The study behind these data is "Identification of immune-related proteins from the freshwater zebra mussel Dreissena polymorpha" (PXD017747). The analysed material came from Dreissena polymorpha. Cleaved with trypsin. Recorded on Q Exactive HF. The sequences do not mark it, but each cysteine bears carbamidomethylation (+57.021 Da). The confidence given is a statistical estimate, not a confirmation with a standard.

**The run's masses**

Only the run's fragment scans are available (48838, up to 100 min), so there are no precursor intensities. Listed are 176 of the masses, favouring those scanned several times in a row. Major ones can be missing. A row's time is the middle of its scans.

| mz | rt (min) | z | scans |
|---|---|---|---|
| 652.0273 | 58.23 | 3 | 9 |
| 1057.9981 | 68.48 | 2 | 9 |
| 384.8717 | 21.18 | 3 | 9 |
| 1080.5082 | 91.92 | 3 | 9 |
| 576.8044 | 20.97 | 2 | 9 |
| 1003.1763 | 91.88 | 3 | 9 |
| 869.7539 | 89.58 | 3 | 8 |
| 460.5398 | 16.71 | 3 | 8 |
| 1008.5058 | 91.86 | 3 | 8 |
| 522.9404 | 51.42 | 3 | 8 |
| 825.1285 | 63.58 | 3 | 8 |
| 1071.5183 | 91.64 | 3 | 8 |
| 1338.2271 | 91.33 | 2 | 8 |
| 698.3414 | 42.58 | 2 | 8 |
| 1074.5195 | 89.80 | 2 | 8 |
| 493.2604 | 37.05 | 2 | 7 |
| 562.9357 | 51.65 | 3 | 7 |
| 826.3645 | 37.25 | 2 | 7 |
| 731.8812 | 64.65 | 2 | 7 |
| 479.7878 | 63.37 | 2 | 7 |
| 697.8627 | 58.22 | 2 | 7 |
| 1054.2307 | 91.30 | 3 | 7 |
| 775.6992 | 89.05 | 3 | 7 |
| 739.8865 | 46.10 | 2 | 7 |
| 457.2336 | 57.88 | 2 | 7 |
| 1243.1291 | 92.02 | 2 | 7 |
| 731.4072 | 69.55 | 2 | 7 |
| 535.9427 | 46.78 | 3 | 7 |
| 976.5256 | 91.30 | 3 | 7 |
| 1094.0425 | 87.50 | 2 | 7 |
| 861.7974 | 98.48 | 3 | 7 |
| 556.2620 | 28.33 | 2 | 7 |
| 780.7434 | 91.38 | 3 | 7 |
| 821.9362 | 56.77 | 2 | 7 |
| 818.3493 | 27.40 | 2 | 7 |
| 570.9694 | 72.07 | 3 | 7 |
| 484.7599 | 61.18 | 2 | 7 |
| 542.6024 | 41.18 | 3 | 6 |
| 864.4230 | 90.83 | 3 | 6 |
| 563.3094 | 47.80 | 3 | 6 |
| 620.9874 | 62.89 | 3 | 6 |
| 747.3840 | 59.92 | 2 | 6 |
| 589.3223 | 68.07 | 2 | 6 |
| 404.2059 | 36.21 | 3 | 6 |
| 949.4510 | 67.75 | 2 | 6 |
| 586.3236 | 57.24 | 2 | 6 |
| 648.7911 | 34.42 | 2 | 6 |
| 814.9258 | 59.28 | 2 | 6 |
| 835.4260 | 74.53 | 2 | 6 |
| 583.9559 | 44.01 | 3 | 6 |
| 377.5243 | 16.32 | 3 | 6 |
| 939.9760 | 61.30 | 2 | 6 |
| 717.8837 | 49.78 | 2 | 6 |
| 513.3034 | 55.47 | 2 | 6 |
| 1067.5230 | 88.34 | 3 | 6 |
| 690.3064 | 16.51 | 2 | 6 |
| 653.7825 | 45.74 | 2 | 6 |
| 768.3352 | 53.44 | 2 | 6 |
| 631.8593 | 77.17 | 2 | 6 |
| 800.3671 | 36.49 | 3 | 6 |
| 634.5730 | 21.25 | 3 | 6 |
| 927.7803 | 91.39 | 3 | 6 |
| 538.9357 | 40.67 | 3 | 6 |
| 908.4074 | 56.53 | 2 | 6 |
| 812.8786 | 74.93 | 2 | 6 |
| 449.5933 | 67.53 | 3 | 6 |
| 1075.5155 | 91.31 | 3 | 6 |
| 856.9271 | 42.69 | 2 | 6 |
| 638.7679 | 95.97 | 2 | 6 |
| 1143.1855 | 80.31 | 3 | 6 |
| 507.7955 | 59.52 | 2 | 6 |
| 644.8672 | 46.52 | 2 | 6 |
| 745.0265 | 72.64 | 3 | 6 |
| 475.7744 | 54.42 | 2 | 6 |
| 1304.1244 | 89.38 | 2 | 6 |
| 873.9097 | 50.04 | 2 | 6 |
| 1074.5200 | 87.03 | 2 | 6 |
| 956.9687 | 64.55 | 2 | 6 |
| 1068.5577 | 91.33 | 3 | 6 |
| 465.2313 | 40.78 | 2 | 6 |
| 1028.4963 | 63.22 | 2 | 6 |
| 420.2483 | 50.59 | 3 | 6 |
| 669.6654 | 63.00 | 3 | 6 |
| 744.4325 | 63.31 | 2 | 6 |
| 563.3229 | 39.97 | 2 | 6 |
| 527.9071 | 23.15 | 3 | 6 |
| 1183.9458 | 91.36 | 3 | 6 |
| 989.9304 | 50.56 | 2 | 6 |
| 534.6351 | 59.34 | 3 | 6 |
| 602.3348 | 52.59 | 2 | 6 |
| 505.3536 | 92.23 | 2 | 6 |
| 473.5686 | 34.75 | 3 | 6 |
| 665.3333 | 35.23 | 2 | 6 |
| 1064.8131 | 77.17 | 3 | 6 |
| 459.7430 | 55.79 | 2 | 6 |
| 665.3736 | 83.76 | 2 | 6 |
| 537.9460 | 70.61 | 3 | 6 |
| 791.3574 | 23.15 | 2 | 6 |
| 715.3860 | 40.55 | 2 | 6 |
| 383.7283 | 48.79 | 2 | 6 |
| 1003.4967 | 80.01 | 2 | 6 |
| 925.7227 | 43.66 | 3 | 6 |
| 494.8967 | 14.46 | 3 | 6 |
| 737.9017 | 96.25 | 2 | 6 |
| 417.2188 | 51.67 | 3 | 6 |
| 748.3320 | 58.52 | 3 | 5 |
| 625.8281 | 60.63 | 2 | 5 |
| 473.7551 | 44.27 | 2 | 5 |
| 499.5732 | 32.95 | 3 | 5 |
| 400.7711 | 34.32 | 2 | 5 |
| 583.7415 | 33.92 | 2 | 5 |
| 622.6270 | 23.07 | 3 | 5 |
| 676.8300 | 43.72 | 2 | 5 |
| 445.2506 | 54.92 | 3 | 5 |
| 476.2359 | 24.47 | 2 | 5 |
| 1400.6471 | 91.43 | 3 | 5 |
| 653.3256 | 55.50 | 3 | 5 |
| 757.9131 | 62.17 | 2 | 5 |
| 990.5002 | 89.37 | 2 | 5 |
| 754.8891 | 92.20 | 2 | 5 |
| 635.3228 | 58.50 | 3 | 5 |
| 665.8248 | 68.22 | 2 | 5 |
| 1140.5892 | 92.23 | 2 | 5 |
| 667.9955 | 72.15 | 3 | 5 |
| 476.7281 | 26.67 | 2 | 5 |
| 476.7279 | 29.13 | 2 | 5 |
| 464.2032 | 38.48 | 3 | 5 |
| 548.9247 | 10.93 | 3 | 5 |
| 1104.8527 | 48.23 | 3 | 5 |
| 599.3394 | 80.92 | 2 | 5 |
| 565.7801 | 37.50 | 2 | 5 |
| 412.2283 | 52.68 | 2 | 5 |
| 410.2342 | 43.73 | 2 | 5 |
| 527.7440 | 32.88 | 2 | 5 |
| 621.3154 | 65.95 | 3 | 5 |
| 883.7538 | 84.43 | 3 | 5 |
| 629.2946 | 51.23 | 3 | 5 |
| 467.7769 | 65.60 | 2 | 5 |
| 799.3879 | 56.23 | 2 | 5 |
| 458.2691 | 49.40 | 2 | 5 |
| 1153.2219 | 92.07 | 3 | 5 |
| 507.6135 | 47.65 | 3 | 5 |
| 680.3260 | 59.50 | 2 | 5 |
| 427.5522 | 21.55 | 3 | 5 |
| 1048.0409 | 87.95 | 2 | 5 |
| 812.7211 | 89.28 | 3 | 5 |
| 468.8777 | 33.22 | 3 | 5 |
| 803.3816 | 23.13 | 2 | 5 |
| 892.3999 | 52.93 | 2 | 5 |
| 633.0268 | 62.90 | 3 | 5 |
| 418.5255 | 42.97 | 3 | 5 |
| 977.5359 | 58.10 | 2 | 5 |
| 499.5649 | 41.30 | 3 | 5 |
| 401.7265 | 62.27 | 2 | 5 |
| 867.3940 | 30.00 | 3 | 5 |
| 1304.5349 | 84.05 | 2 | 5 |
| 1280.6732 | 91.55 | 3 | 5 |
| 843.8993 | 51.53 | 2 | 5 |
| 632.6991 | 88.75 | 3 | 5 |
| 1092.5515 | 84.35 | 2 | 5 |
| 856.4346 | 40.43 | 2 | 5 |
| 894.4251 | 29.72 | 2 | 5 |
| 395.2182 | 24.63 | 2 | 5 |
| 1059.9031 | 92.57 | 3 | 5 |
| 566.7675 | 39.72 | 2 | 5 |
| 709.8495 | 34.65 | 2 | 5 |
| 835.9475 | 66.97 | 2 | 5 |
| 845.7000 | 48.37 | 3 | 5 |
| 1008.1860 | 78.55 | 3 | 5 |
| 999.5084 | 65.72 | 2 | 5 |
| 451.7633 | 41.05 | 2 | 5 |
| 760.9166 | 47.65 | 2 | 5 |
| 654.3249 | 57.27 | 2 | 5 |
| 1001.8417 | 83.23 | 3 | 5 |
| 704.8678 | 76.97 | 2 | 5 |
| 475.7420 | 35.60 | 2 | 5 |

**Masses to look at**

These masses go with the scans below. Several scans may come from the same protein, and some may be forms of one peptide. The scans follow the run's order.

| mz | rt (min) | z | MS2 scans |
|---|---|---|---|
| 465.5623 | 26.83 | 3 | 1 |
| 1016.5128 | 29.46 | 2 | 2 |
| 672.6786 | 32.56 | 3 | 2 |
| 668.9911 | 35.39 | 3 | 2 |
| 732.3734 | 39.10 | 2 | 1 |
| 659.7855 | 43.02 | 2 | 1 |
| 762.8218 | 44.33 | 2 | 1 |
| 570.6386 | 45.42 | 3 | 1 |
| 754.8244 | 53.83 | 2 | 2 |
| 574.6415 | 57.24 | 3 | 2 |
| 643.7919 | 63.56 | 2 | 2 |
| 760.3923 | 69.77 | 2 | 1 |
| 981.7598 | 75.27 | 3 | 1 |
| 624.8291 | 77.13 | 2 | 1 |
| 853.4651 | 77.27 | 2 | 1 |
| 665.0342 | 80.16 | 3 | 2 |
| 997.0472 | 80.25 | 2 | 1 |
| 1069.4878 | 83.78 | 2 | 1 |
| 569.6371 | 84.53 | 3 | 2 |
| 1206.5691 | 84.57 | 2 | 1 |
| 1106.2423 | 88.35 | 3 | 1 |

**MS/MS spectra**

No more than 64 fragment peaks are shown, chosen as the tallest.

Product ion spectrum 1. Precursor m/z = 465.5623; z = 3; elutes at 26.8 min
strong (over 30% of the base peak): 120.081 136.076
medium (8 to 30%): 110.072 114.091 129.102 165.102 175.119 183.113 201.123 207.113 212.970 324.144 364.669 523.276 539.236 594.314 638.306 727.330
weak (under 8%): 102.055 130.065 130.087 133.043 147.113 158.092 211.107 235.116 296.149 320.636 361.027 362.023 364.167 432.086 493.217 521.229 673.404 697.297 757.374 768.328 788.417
Peak identities: 175.119 = y1 | 523.276 = y5 | 594.314 = y6 | 757.374 = y7 | 324.144 = b2 | 539.236 = b4 | 638.306 = b5 | 158.092 = y1-NH3 | 521.229 = b4-H2O | 296.149 = a2 | 110.072 = H immonium | 136.076 = Y immonium
Top hit: HWTNVYAGGPHR (confidence 99%)
Protein: E2 ubiquitin-conjugating enzyme (DPMN_115969, A0A9D4QT42)

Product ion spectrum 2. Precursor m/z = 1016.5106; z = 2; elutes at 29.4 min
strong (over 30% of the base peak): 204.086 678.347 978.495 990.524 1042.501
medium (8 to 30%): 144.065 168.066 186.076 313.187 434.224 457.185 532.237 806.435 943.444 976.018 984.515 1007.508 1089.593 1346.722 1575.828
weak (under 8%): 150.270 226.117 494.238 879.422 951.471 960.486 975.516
Peak identities: 434.224 = y4 | 678.347 = y6 | 806.435 = y7 | 990.524 = y9 | 1089.593 = y10 | 1346.722 = y13 | 1575.828 = y15 | 457.185 = b4 | 943.444 = b9 | 1042.501 = b10 | 494.238 = b5-CH4SO | 978.495 = b10-CH4SO | 984.515 = precursor-CH4SO^2 | 1007.508 = precursor-H2O^2 | 313.187 = int. PSK | 532.237 = int. PFSAE
Top hit: M[Oxidation]ATHTQGTVVPSKPFSAEK (confidence 90%)
Protein: Annexin (DPMN_098065, A0A9D4R6A9)

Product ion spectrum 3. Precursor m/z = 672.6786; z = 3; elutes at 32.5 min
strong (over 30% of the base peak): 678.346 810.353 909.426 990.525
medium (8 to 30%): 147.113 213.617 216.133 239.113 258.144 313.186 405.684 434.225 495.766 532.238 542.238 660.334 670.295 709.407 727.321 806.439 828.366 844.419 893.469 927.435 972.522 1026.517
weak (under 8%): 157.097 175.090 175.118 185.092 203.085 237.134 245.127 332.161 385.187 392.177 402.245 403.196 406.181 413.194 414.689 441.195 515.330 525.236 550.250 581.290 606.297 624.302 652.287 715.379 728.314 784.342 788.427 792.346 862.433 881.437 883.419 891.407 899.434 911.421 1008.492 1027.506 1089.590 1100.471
Against scan 2, the neutral mass is about 15.99 Da lighter. The peaks in common include scan 2's y4, y6, y7, y9 and y10. Moved by the same mass: that scan's b4 to 441.195, b9 to 927.435, b10 to 1026.517.
Peak identities: 147.113 = y1 | 434.225 = y4 | 581.290 = y5 | 678.346 = y6 | 806.439 = y7 | 893.469 = y8 | 990.525 = y9 | 495.766 = y9^2 | 1089.590 = y10 | 788.427 = y15^2 | 203.085 = b2 | 441.195 = b4 | 542.238 = b5 | 670.295 = b6 | 727.321 = b7 | 828.366 = b8 | 414.689 = b8^2 | 927.435 = b9 | 1026.517 = b10 | 258.144 = y2-H2O | 660.334 = y6-H2O | 972.522 = y9-H2O | 652.287 = b6-H2O | 810.353 = b8-H2O | 405.684 = b8-H2O^2 | 406.181 = b8-NH3^2 | 909.426 = b9-H2O | 1008.492 = b10-H2O | 862.433 = b17-NH3^2 | 175.090 = a2 | 413.194 = a4 | 899.434 = a9 | 157.097 = int. PS-CO | 185.092 = int. PS | 216.133 = int. SK | 239.113 = int. TH | 245.127 = int. PF | 313.186 = int. PSK | 332.161 = int. PFS | 403.196 = int. PFSA | 532.238 = int. PFSAE
Top hit: MATHTQGTVVPSKPFSAEK (confidence 99%)
Protein: Annexin (DPMN_098065, A0A9D4R6A9)

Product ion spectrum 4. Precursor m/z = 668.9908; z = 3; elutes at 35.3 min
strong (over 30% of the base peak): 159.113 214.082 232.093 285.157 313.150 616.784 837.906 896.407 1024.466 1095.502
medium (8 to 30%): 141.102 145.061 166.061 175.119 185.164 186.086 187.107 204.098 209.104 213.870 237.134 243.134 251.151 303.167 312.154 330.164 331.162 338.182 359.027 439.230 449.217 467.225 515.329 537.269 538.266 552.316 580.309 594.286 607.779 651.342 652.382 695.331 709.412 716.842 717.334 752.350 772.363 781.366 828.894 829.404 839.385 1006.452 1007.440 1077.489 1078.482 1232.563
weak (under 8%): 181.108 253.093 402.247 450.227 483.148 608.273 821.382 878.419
Peak identities: 175.119 = y1 | 450.227 = y4 | 594.286 = y6 | 695.331 = y7 | 752.350 = y8 | 839.385 = y9 | 896.407 = y10 | 1024.466 = y11 | 1095.502 = y12 | 1232.563 = y13 | 616.784 = y13^2 | 716.842 = y15^2 | 781.366 = y16^2 | 837.906 = y17^2 | 145.061 = b2 | 232.093 = b3 | 331.162 = b4 | 821.382 = y9-H2O | 1006.452 = y11-H2O | 1007.440 = y11-NH3 | 1077.489 = y12-H2O | 1078.482 = y12-NH3 | 607.779 = y13-H2O^2 | 608.273 = y13-NH3^2 | 772.363 = y16-H2O^2 | 828.894 = y17-H2O^2 | 214.082 = b3-H2O | 313.150 = b4-H2O | 204.098 = a3 | 303.167 = a4 | 159.113 = int. SV-CO | 181.108 = int. HA-CO | 186.086 = int. QG | 187.107 = int. SV | 209.104 = int. HA | 243.134 = int. IE | 251.151 = int. LH | 312.154 = int. IES-H2O | 330.164 = int. IES | 338.182 = int. SLH | 467.225 = int. ESLH
Top hit: SGSVIESLHAQGSGTGSSSTR (confidence 75%)

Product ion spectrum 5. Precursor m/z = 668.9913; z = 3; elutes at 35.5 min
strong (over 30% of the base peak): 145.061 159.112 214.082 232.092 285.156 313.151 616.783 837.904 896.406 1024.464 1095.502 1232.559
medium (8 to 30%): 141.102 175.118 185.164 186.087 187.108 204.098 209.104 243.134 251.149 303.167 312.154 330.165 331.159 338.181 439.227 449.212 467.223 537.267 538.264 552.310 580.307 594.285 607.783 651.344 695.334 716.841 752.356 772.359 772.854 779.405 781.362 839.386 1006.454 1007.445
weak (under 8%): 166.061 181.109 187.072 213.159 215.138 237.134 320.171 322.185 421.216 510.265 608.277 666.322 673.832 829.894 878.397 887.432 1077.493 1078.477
Peak identities: 175.118 = y1 | 537.267 = y5 | 594.285 = y6 | 695.334 = y7 | 752.356 = y8 | 839.386 = y9 | 896.406 = y10 | 1024.464 = y11 | 1095.502 = y12 | 1232.559 = y13 | 616.783 = y13^2 | 716.841 = y15^2 | 781.362 = y16^2 | 837.904 = y17^2 | 887.432 = y18^2 | 145.061 = b2 | 232.092 = b3 | 331.159 = b4 | 878.397 = y10-H2O | 1006.454 = y11-H2O | 1007.445 = y11-NH3 | 1077.493 = y12-H2O | 1078.477 = y12-NH3 | 607.783 = y13-H2O^2 | 608.277 = y13-NH3^2 | 772.359 = y16-H2O^2 | 772.854 = y16-NH3^2 | 214.082 = b3-H2O | 313.151 = b4-H2O | 204.098 = a3 | 303.167 = a4 | 159.112 = int. SV-CO | 181.109 = int. HA-CO | 185.164 = int. VI-CO | 186.087 = int. QG | 187.108 = int. SV | 209.104 = int. HA | 213.159 = int. VI | 215.138 = int. IE-CO | 243.134 = int. IE | 251.149 = int. LH | 312.154 = int. IES-H2O | 320.171 = int. SLH-H2O | 322.185 = int. LHA | 330.165 = int. IES | 338.181 = int. SLH | 467.223 = int. ESLH
Top hit: SGSVIESLHAQGSGTGSSSTR (confidence 75%)

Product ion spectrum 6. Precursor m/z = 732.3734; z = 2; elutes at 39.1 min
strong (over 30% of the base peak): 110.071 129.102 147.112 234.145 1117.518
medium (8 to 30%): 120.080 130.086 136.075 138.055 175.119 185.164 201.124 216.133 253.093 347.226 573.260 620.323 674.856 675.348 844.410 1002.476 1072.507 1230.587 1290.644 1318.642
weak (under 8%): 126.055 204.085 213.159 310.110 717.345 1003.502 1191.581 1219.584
Peak identities: 147.112 = y1 | 234.145 = y2 | 347.226 = y3 | 620.323 = y6 | 674.856 = y13^2 | 573.260 = b5 | 844.410 = b8 | 1002.476 = b10 | 1117.518 = b11 | 1230.587 = b12 | 129.102 = y1-H2O | 130.086 = y1-NH3 | 216.133 = y2-H2O | 201.124 = int. IS
Top hit: DSRVDTGLGTDISK (confidence 99%)
Protein: Uncharacterized protein (DPMN_154730, A0A9D4FLN7)

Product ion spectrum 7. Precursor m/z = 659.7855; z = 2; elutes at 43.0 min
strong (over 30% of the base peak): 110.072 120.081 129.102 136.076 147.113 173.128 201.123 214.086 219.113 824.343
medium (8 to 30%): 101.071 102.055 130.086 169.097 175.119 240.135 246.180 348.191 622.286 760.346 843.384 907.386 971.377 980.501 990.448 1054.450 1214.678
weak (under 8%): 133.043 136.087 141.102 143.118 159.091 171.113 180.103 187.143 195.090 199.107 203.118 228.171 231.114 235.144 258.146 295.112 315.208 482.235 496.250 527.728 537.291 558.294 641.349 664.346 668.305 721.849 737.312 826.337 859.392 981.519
Peak identities: 147.113 = y1 | 246.180 = y2 | 622.286 = y5 | 737.312 = y6 | 824.343 = y7 | 971.377 = y8 | 201.123 = b2 | 348.191 = b3 | 129.102 = y1-H2O | 130.086 = y1-NH3 | 228.171 = y2-H2O | 760.346 = y7-CH4SO | 907.386 = y8-CH4SO | 1054.450 = y9-CH4SO | 173.128 = a2 | 120.081 = F immonium
Top hit: SLFM[Oxidation]SDM[Oxidation]NDVK (confidence 99%)
Protein: Uncharacterized protein (DPMN_154730, A0A9D4FLN7)

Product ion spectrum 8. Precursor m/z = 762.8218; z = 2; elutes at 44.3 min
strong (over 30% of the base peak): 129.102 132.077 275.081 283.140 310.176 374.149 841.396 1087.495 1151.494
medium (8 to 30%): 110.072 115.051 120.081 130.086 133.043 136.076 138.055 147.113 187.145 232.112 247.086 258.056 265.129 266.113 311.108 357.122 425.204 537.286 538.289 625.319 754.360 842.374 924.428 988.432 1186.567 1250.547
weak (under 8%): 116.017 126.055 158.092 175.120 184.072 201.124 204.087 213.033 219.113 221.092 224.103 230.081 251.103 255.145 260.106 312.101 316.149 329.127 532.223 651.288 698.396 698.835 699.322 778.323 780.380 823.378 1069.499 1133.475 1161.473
Peak identities: 147.113 = y1 | 310.176 = y2 | 425.204 = y3 | 538.289 = y4 | 625.319 = y5 | 754.360 = y6 | 841.396 = y7 | 988.432 = y8 | 1151.494 = y9 | 1250.547 = y10 | 275.081 = b2 | 374.149 = b3 | 129.102 = y1-H2O | 130.086 = y1-NH3 | 823.378 = y7-H2O | 924.428 = y8-CH4SO | 1087.495 = y9-CH4SO | 1133.475 = y9-H2O | 1186.567 = y10-CH4SO | 258.056 = b2-NH3 | 357.122 = b3-NH3 | 247.086 = a2 | 201.124 = int. SL | 232.112 = int. CV-CO | 260.106 = int. CV | 311.108 = int. YM[Oxidation] | 316.149 = int. SLD | 133.043 = C(cam) immonium | 136.076 = Y immonium
Top hit: NCVYM[Oxidation]SESLDYK (confidence 99%)
Protein: C-type lectin domain-containing protein (DPMN_099175, A0A9D4R7F3)

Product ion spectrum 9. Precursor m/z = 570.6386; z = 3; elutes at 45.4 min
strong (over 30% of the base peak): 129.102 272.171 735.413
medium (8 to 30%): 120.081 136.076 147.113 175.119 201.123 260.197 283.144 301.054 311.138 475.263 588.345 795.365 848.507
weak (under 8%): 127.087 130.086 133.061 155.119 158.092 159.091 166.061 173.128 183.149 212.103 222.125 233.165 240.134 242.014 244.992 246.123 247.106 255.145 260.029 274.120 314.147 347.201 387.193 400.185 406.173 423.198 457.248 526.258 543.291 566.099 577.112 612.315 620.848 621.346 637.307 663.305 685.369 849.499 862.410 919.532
Peak identities: 175.119 = y1 | 347.201 = y3 | 475.263 = y4 | 588.345 = y5 | 735.413 = y6 | 848.507 = y7 | 919.532 = y8 | 663.305 = b5 | 862.410 = b7 | 158.092 = y1-NH3 | 457.248 = y4-H2O | 274.120 = b2-H2O | 423.198 = b7-NH3^2 | 314.147 = int. NQA | 120.081 = F immonium | 136.076 = Y immonium
Top hit: QYKENQAIFLQTAR (confidence 99%)
Protein: E2 ubiquitin-conjugating enzyme (DPMN_115969, A0A9D4QT42)

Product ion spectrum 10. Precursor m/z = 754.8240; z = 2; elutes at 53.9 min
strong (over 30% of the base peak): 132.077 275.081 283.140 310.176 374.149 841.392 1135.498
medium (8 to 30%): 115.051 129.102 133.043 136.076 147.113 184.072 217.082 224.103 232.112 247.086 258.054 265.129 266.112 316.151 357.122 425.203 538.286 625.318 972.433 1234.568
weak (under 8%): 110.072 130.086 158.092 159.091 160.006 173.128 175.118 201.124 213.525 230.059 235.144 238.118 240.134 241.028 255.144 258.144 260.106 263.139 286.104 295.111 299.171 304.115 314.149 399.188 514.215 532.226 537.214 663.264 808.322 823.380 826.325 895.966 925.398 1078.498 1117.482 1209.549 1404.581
Against scan 8, the neutral mass is about 16.00 Da lighter. Shared peaks include scan 8's b2, b3, y1, y2, y3, y4, y5 and y7. Shifted by that mass: scan 8's y8 to 972.433, y9 to 1135.498, y10 to 1234.568.
Peak identities: 147.113 = y1 | 310.176 = y2 | 425.203 = y3 | 538.286 = y4 | 625.318 = y5 | 841.392 = y7 | 972.433 = y8 | 1135.498 = y9 | 1234.568 = y10 | 275.081 = b2 | 374.149 = b3 | 537.214 = b4 | 129.102 = y1-H2O | 130.086 = y1-NH3 | 823.380 = y7-H2O | 1117.482 = y9-H2O | 258.054 = b2-NH3 | 357.122 = b3-NH3 | 247.086 = a2 | 173.128 = int. SL-CO | 201.124 = int. SL | 217.082 = int. SE | 232.112 = int. CV-CO | 235.144 = int. VY-CO | 260.106 = int. CV | 263.139 = int. VY | 286.104 = int. SES-H2O | 295.111 = int. YM | 304.115 = int. SES | 316.151 = int. SLD | 133.043 = C(cam) immonium | 136.076 = Y immonium
Top hit: NCVYMSESLDYK (confidence 99%)
Protein: C-type lectin domain-containing protein (DPMN_099175, A0A9D4R7F3)

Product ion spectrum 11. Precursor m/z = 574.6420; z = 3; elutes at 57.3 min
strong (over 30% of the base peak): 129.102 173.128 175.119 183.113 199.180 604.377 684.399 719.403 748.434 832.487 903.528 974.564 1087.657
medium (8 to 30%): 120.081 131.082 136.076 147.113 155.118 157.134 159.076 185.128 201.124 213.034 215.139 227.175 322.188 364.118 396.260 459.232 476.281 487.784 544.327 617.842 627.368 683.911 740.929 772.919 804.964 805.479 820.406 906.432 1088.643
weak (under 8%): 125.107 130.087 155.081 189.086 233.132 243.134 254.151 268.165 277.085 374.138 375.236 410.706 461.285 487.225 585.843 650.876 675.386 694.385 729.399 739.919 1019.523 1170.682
Peak identities: 175.119 = y1 | 375.236 = y3 | 476.281 = y4 | 604.377 = y5 | 719.403 = y6 | 832.487 = y7 | 903.528 = y8 | 974.564 = y9 | 487.784 = y9^2 | 1087.657 = y10 | 544.327 = y10^2 | 617.842 = y11^2 | 201.124 = b2 | 1170.682 = y11-CH4SO | 585.843 = y11-CH4SO^2 | 183.113 = b2-H2O | 254.151 = b3-H2O | 173.128 = a2 | 131.082 = int. SA-CO | 157.134 = int. IA-CO | 159.076 = int. SA | 185.128 = int. IA | 189.086 = int. TS | 277.085 = int. EM[Oxidation] | 364.118 = int. SEM[Oxidation]
Top hit: LSASEM[Oxidation]IAALN[Deamidated]KTSLR (confidence 99%)
Protein: Uncharacterized protein (DPMN_154730, A0A9D4FLN7)

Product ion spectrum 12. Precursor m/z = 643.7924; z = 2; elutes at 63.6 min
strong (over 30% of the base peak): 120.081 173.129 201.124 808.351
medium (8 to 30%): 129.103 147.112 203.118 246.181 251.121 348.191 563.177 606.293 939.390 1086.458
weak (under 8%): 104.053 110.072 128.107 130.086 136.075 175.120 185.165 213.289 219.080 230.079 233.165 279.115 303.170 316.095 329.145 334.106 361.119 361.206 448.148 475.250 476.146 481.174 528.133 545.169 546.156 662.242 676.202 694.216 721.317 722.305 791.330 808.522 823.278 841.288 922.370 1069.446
Against scan 7, the neutral mass is about 31.99 Da lighter. Shared peaks include scan 7's b2, b3, y1 and y2. Moved by the same mass: scan 7's y8 to 939.390.
Peak identities: 147.112 = y1 | 246.181 = y2 | 361.206 = y3 | 475.250 = y4 | 606.293 = y5 | 721.317 = y6 | 808.351 = y7 | 939.390 = y8 | 1086.458 = y9 | 201.124 = b2 | 348.191 = b3 | 129.103 = y1-H2O | 130.086 = y1-NH3 | 791.330 = y7-NH3 | 922.370 = y8-NH3 | 173.129 = a2 | 219.080 = int. MS | 230.079 = int. ND | 251.121 = int. FM-CO | 279.115 = int. FM | 316.095 = int. MSD-H2O | 329.145 = int. NDV | 334.106 = int. MSD | 361.119 = int. DMN | 448.148 = int. SDMN | 476.146 = int. DMND | 481.174 = int. FMSD | 104.053 = M immonium | 120.081 = F immonium
Top hit: SLFMSDMNDVK (confidence 99%)
Protein: Uncharacterized protein (DPMN_154730, A0A9D4FLN7)

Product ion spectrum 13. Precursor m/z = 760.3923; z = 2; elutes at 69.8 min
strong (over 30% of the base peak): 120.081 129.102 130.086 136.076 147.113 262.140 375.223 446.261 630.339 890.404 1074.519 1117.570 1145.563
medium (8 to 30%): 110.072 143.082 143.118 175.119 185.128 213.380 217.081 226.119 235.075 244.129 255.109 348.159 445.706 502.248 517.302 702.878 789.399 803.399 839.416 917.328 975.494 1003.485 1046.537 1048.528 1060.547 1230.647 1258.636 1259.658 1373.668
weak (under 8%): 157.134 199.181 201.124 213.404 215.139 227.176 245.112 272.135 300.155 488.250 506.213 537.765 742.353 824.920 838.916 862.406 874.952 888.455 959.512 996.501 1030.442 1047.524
Peak identities: 147.113 = y1 | 262.140 = y2 | 375.223 = y3 | 446.261 = y4 | 517.302 = y5 | 1048.528 = y10 | 702.878 = y13^2 | 272.135 = b2 | 890.404 = b8 | 445.706 = b8^2 | 1003.485 = b9 | 502.248 = b9^2 | 1074.519 = b10 | 537.765 = b10^2 | 1145.563 = b11 | 1258.636 = b12 | 1373.668 = b13 | 129.102 = y1-H2O | 130.086 = y1-NH3 | 244.129 = y2-H2O | 245.112 = y2-NH3 | 1117.570 = y11-H2O | 1230.647 = y12-H2O | 255.109 = b2-NH3 | 862.406 = a8 | 975.494 = a9 | 143.082 = int. AA | 157.134 = int. IA-CO | 185.128 = int. IA | 201.124 = int. LS | 217.081 = int. SE | 300.155 = int. ALN[Deamidated]
Top hit: DRLSASEMIAALN[Deamidated]K (confidence 99%)
Protein: Uncharacterized protein (DPMN_154730, A0A9D4FLN7)

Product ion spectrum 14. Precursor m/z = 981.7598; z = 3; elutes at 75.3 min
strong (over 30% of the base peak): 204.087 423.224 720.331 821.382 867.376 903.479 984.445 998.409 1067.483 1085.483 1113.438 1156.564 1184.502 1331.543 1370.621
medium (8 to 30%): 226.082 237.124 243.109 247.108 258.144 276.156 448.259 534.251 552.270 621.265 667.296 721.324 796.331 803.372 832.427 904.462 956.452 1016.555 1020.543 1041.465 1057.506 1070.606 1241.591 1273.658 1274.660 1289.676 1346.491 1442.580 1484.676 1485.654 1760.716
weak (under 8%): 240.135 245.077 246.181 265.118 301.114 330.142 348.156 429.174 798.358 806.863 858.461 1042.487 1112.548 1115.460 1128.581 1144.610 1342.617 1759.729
Peak identities: 276.156 = y2 | 423.224 = y3 | 552.270 = y4 | 667.296 = y5 | 796.331 = y6 | 867.376 = y7 | 998.409 = y8 | 1113.438 = y9 | 1331.543 = y11 | 1759.729 = y15 | 621.265 = b5 | 720.331 = b6 | 821.382 = b7 | 984.445 = b8 | 1085.483 = b9 | 1241.591 = b11 | 1370.621 = b12 | 1484.676 = b13 | 806.863 = b14^2 | 258.144 = y2-H2O | 534.251 = y4-H2O | 1442.580 = y12-NH3 | 803.372 = b7-H2O | 1067.483 = b9-H2O | 798.358 = b14-NH3^2 | 956.452 = a8 | 237.124 = int. TY-CO | 243.109 = int. NQ | 245.077 = int. ED | 247.108 = int. TY-H2O | 265.118 = int. TY | 301.114 = int. GEN | 429.174 = int. GENQ
Top hit: YDRGEVTYTVGENQFADMAEDEFEK (confidence 99%)
Protein: Uncharacterized protein (DPMN_152285, A0A9D4FGY2)

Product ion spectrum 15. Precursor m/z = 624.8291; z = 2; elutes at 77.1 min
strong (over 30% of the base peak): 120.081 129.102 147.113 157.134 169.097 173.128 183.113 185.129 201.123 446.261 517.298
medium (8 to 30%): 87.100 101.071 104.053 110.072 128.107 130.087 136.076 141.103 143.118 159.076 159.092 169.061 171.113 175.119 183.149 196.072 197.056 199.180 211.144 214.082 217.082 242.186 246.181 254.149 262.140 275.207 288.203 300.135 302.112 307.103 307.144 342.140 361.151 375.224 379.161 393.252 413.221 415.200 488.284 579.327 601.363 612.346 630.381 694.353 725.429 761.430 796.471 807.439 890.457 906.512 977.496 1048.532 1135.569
Relative to scan 13, this peptide measures about 271.13 Da lighter. The peaks in common include scan 13's y1, y2, y3, y4, y5 and y10.
Peak identities: 147.113 = y1 | 262.140 = y2 | 375.224 = y3 | 446.261 = y4 | 517.298 = y5 | 630.381 = y6 | 761.430 = y7 | 890.457 = y8 | 977.496 = y9 | 1048.532 = y10 | 1135.569 = y11 | 201.123 = b2 | 129.102 = y1-H2O | 130.087 = y1-NH3 | 183.113 = b2-H2O | 254.149 = b3-H2O | 173.128 = a2 | 104.053 = M immonium
Top hit: LSASEMIAALN[Deamidated]K (confidence 99%)
Protein: Uncharacterized protein (DPMN_154730, A0A9D4FLN7)

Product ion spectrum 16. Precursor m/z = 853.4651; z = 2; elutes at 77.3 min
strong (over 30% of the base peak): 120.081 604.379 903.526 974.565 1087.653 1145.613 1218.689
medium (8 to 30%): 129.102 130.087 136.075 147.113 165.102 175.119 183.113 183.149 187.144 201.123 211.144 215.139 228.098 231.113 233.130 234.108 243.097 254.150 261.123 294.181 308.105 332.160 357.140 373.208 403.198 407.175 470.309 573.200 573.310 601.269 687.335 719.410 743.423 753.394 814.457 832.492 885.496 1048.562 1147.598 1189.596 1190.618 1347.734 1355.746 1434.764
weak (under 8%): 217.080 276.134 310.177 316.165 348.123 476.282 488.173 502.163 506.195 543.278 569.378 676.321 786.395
Against scan 11, this peptide measures about 15.99 Da lighter. Recurring here: that scan's y1, y4, y5, y6, y7, y8, y9 and y10.
Peak identities: 175.119 = y1 | 476.282 = y4 | 604.379 = y5 | 719.410 = y6 | 832.492 = y7 | 903.526 = y8 | 974.565 = y9 | 1087.653 = y10 | 1218.689 = y11 | 1347.734 = y12 | 1434.764 = y13 | 201.123 = b2 | 183.113 = b2-H2O | 254.150 = b3-H2O | 601.269 = b6-H2O | 348.123 = int. SEM
Top hit: LSASEMIAALN[Deamidated]KTSLR (confidence 99%)
Protein: Uncharacterized protein (DPMN_154730, A0A9D4FLN7)

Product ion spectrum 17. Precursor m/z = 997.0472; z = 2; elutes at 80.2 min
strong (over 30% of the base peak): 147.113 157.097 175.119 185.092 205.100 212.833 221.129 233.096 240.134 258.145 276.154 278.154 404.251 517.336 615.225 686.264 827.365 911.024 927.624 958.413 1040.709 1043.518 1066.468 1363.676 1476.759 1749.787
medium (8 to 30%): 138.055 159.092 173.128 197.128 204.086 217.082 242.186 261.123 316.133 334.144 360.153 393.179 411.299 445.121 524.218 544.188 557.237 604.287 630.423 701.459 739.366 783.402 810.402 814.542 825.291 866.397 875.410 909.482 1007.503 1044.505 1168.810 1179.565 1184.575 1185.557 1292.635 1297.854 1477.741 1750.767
Peak identities: 147.113 = y1 | 276.154 = y2 | 404.251 = y3 | 517.336 = y4 | 630.423 = y5 | 701.459 = y6 | 814.542 = y7 | 927.624 = y8 | 1040.709 = y9 | 1168.810 = y10 | 1297.854 = y11 | 911.024 = y16^2 | 825.291 = b8 | 1066.468 = b10 | 1179.565 = b11 | 1292.635 = b12 | 1363.676 = b13 | 1476.759 = b14 | 258.145 = y2-H2O | 411.299 = int. LLLA
Top hit: GDTSGDYEKLLLALIKEK (confidence 99%)
Protein: Annexin (DPMN_098065, A0A9D4R6A9)

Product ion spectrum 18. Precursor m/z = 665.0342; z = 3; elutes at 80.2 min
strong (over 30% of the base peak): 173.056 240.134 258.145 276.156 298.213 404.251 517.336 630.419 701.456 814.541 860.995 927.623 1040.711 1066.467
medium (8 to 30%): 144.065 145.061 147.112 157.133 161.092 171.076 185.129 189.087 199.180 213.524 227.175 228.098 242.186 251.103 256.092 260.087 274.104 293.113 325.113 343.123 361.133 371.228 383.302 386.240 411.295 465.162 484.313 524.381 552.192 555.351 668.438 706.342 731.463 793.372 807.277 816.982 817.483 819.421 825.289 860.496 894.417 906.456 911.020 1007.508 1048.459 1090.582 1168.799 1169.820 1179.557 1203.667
The same neutral mass as scan 17, in a different charge state and at about the same time. Recurring here: that scan's y4, y5, y6, y7, y8, y9, y10 and y16^2.
Peak identities: 147.112 = y1 | 276.156 = y2 | 404.251 = y3 | 517.336 = y4 | 630.419 = y5 | 701.456 = y6 | 814.541 = y7 | 927.623 = y8 | 1040.711 = y9 | 1168.799 = y10 | 816.982 = y14^2 | 860.496 = y15^2 | 911.020 = y16^2 | 173.056 = b2 | 274.104 = b3 | 361.133 = b4 | 825.289 = b8 | 1066.467 = b10 | 1179.557 = b11 | 258.145 = y2-H2O | 386.240 = y3-H2O | 256.092 = b3-H2O | 343.123 = b4-H2O | 807.277 = b8-H2O | 1048.459 = b10-H2O | 145.061 = a2 | 157.133 = int. LA-CO | 161.092 = int. TS-CO | 171.076 = int. TS-H2O | 185.129 = int. LA | 189.087 = int. TS | 199.180 = int. LL-CO | 227.175 = int. LL | 242.186 = int. KL | 260.087 = int. SGD | 293.113 = int. YE | 298.213 = int. LLA | 371.228 = int. EKL | 411.295 = int. LLLA | 465.162 = int. GDYE | 484.313 = int. EKLL | 817.483 = y14^2 iso1 | 860.995 = y15^2 iso1
Top hit: GDTSGDYEKLLLALIKEK (confidence 99%)
Protein: Annexin (DPMN_098065, A0A9D4R6A9)

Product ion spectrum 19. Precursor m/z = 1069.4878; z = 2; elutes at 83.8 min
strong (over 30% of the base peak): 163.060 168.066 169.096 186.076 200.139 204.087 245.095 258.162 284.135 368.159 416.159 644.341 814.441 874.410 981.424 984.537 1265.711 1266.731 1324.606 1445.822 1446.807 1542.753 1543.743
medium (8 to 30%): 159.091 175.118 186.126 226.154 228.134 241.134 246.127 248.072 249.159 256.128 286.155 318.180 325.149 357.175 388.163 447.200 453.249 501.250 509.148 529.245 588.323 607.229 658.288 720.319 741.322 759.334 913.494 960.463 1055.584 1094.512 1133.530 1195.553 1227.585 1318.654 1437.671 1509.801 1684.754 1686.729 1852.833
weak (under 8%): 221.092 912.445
Peak identities: 284.135 = y3 | 447.200 = y4 | 607.229 = y5 | 720.319 = y6 | 981.424 = y8 | 1094.512 = y9 | 1195.553 = y10 | 1324.606 = y11 | 1437.671 = y12 | 1684.754 = y14 | 1852.833 = y16 | 286.155 = b2 | 258.162 = a2 | 256.128 = int. PAS | 416.159 = int. PASC | 529.245 = int. PASCI | 658.288 = int. PASCIE | 159.091 = W immonium
Top hit: WVPASCIETINFLCYHAG (confidence 90%)
Protein: C-type lectin domain-containing protein (DPMN_099175, A0A9D4R7F3)

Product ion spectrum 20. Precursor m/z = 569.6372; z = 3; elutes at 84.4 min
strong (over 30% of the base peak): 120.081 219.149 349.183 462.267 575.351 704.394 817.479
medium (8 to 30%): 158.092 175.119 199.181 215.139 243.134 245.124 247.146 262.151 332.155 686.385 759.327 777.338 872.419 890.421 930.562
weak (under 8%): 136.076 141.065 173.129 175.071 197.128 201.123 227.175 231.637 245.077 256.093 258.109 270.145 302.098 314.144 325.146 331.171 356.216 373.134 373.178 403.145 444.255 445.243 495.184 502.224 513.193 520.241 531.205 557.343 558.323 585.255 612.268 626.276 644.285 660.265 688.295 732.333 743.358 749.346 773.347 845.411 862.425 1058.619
Peak identities: 175.119 = y1 | 262.151 = y2 | 349.183 = y3 | 462.267 = y4 | 231.637 = y4^2 | 575.351 = y5 | 704.394 = y6 | 817.479 = y7 | 930.562 = y8 | 1058.619 = y10 | 247.146 = b2 | 520.241 = b5 | 777.338 = b8 | 890.421 = b9 | 158.092 = y1-NH3 | 245.124 = y2-NH3 | 331.171 = y3-H2O | 332.155 = y3-NH3 | 444.255 = y4-H2O | 445.243 = y4-NH3 | 557.343 = y5-H2O | 558.323 = y5-NH3 | 686.385 = y6-H2O | 688.295 = b7-H2O | 759.327 = b8-H2O | 872.419 = b9-H2O | 219.149 = a2 | 749.346 = a8 | 862.425 = a9 | 173.129 = int. LS-CO | 175.071 = int. SS | 199.181 = int. LI-CO | 201.123 = int. LS | 215.139 = int. IE-CO | 227.175 = int. LI | 243.134 = int. IE | 245.077 = int. DE | 258.109 = int. EGA | 302.098 = int. DEG | 356.216 = int. LIE | 373.134 = int. DEGA | 403.145 = int. GTDE | 120.081 = F immonium
Top hit: FVGTDEGALIEILSSR (confidence 99%)
Protein: Annexin (DPMN_098065, A0A9D4R6A9)

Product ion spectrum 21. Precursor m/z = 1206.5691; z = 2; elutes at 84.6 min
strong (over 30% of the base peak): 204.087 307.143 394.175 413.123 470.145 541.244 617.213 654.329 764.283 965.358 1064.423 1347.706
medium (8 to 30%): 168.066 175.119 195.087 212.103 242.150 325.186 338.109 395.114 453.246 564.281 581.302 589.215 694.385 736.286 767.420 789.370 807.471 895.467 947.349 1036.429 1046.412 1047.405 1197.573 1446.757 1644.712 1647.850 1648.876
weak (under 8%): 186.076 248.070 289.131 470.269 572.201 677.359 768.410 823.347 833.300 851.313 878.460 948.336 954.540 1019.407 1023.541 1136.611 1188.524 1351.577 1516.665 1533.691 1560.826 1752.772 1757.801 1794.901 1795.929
Peak identities: 307.143 = y2 | 394.175 = y3 | 541.244 = y4 | 654.329 = y5 | 767.420 = y6 | 413.123 = b3 | 470.145 = b4 | 617.213 = b5 | 764.283 = b6 | 851.313 = b7 | 965.358 = b8 | 1064.423 = b9 | 1516.665 = b13 | 289.131 = y2-H2O | 395.114 = b3-H2O | 833.300 = b7-H2O | 947.349 = b8-H2O | 948.336 = b8-NH3 | 1046.412 = b9-H2O | 1047.405 = b9-NH3 | 248.070 = a2 | 589.215 = a5 | 736.286 = a6 | 1036.429 = a9 | 195.087 = int. HG | 212.103 = int. PN | 242.150 = int. LQ | 325.186 = int. PNL | 453.246 = int. PNLQ
Top hit: CDHGFFSNVPNLQEILFSCK (confidence 90%)
Protein: Uncharacterized protein (DPMN_154730, A0A9D4FLN7)

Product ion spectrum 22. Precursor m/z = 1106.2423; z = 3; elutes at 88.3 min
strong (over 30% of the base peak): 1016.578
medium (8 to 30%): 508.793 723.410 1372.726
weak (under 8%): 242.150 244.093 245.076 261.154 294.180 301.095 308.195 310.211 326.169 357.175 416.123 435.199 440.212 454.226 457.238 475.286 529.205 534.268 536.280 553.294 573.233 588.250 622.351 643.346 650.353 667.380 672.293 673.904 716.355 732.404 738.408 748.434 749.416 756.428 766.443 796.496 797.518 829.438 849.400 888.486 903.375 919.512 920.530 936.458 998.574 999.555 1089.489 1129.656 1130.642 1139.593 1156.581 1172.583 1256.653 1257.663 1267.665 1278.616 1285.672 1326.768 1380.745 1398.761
Peak identities: 261.154 = y3 | 475.286 = y5 | 622.351 = y6 | 723.410 = y7 | 919.512 = y9 | 1016.578 = y10 | 508.793 = y10^2 | 1129.656 = y11 | 1372.726 = y13 | 242.150 = b2 | 457.238 = b5 | 667.380 = b7 | 766.443 = b8 | 1172.583 = b12 | 1285.672 = b13 | 1398.761 = b14 | 998.574 = y10-H2O | 999.555 = y10-NH3 | 440.212 = b5-NH3 | 536.280 = b6-H2O | 650.353 = b7-NH3 | 748.434 = b8-H2O | 749.416 = b8-NH3 | 1267.665 = b13-H2O | 1380.745 = b14-H2O | 244.093 = int. DQ | 294.180 = int. PPV | 308.195 = int. LPP | 310.211 = int. PIV | 357.175 = int. IDQ | 454.226 = int. DQLP | 553.294 = int. PIVGGE | 643.346 = int. PPVTFT
Top hit: QIGGTPIVGGEYIIDCGTIDQLPPVTFTLGGK (confidence 90%)
Protein: Peptidase A1 domain-containing protein (DPMN_011432, A0A9D4S1U7)

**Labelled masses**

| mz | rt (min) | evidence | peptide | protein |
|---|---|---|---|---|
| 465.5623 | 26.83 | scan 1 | HWTNVYAGGPHR | E2 ubiquitin-conjugating enzyme (A0A9D4QT42) |
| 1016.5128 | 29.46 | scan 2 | M[Oxidation]ATHTQGTVVPSKPFSAEK | Annexin (A0A9D4R6A9) |
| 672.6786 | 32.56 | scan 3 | MATHTQGTVVPSKPFSAEK | Annexin (A0A9D4R6A9) |
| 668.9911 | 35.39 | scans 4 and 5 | SGSVIESLHAQGSGTGSSSTR (uncertain) | - |
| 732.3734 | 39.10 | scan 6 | DSRVDTGLGTDISK | Uncharacterized protein (A0A9D4FLN7) |
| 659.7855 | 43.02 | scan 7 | SLFM[Oxidation]SDM[Oxidation]NDVK | Uncharacterized protein (A0A9D4FLN7) |
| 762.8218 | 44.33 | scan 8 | NCVYM[Oxidation]SESLDYK | C-type lectin domain-containing protein (A0A9D4R7F3) |
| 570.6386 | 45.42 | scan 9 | QYKENQAIFLQTAR | E2 ubiquitin-conjugating enzyme (A0A9D4QT42) |
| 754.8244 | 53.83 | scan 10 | NCVYMSESLDYK | C-type lectin domain-containing protein (A0A9D4R7F3) |
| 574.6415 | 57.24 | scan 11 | LSASEM[Oxidation]IAALN[Deamidated]KTSLR | Uncharacterized protein (A0A9D4FLN7) |
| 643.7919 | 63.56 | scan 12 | SLFMSDMNDVK | Uncharacterized protein (A0A9D4FLN7) |
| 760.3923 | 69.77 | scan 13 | DRLSASEMIAALN[Deamidated]K | Uncharacterized protein (A0A9D4FLN7) |
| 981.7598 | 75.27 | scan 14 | YDRGEVTYTVGENQFADMAEDEFEK | Uncharacterized protein (A0A9D4FGY2) |
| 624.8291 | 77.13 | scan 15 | LSASEMIAALN[Deamidated]K | Uncharacterized protein (A0A9D4FLN7) |
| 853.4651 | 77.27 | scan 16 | LSASEMIAALN[Deamidated]KTSLR | Uncharacterized protein (A0A9D4FLN7) |
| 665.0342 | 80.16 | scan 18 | GDTSGDYEKLLLALIKEK | Annexin (A0A9D4R6A9) |
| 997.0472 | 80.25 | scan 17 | GDTSGDYEKLLLALIKEK | Annexin (A0A9D4R6A9) |
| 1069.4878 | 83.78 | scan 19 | WVPASCIETINFLCYHAG | C-type lectin domain-containing protein (A0A9D4R7F3) |
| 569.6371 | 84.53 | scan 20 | FVGTDEGALIEILSSR | Annexin (A0A9D4R6A9) |
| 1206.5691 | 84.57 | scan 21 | CDHGFFSNVPNLQEILFSCK | Uncharacterized protein (A0A9D4FLN7) |
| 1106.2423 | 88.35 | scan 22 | QIGGTPIVGGEYIIDCGTIDQLPPVTFTLGGK | Peptidase A1 domain-containing protein (A0A9D4S1U7) |

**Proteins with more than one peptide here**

- Scans 1 and 9: 2 peptides of E2 ubiquitin-conjugating enzyme (DPMN_115969, A0A9D4QT42). These scans cover residues 133-158 of its 200 residues.
- Scans 2, 3, 17, 18 and 20: 3 peptides of Annexin (DPMN_098065, A0A9D4R6A9). These scans cover residues 10-28, 111-126 and 311-328 of its 328 residues.
- Scans 6, 7, 11, 12, 13, 15, 16 and 21: 6 peptides of Uncharacterized protein (DPMN_154730, A0A9D4FLN7). These scans cover residues 56-75, 410-420 and 514-545 of its 641 residues.
- Scans 8, 10 and 19: 2 peptides of C-type lectin domain-containing protein (DPMN_099175, A0A9D4R7F3). These scans cover residues 64-93 of its 93 residues.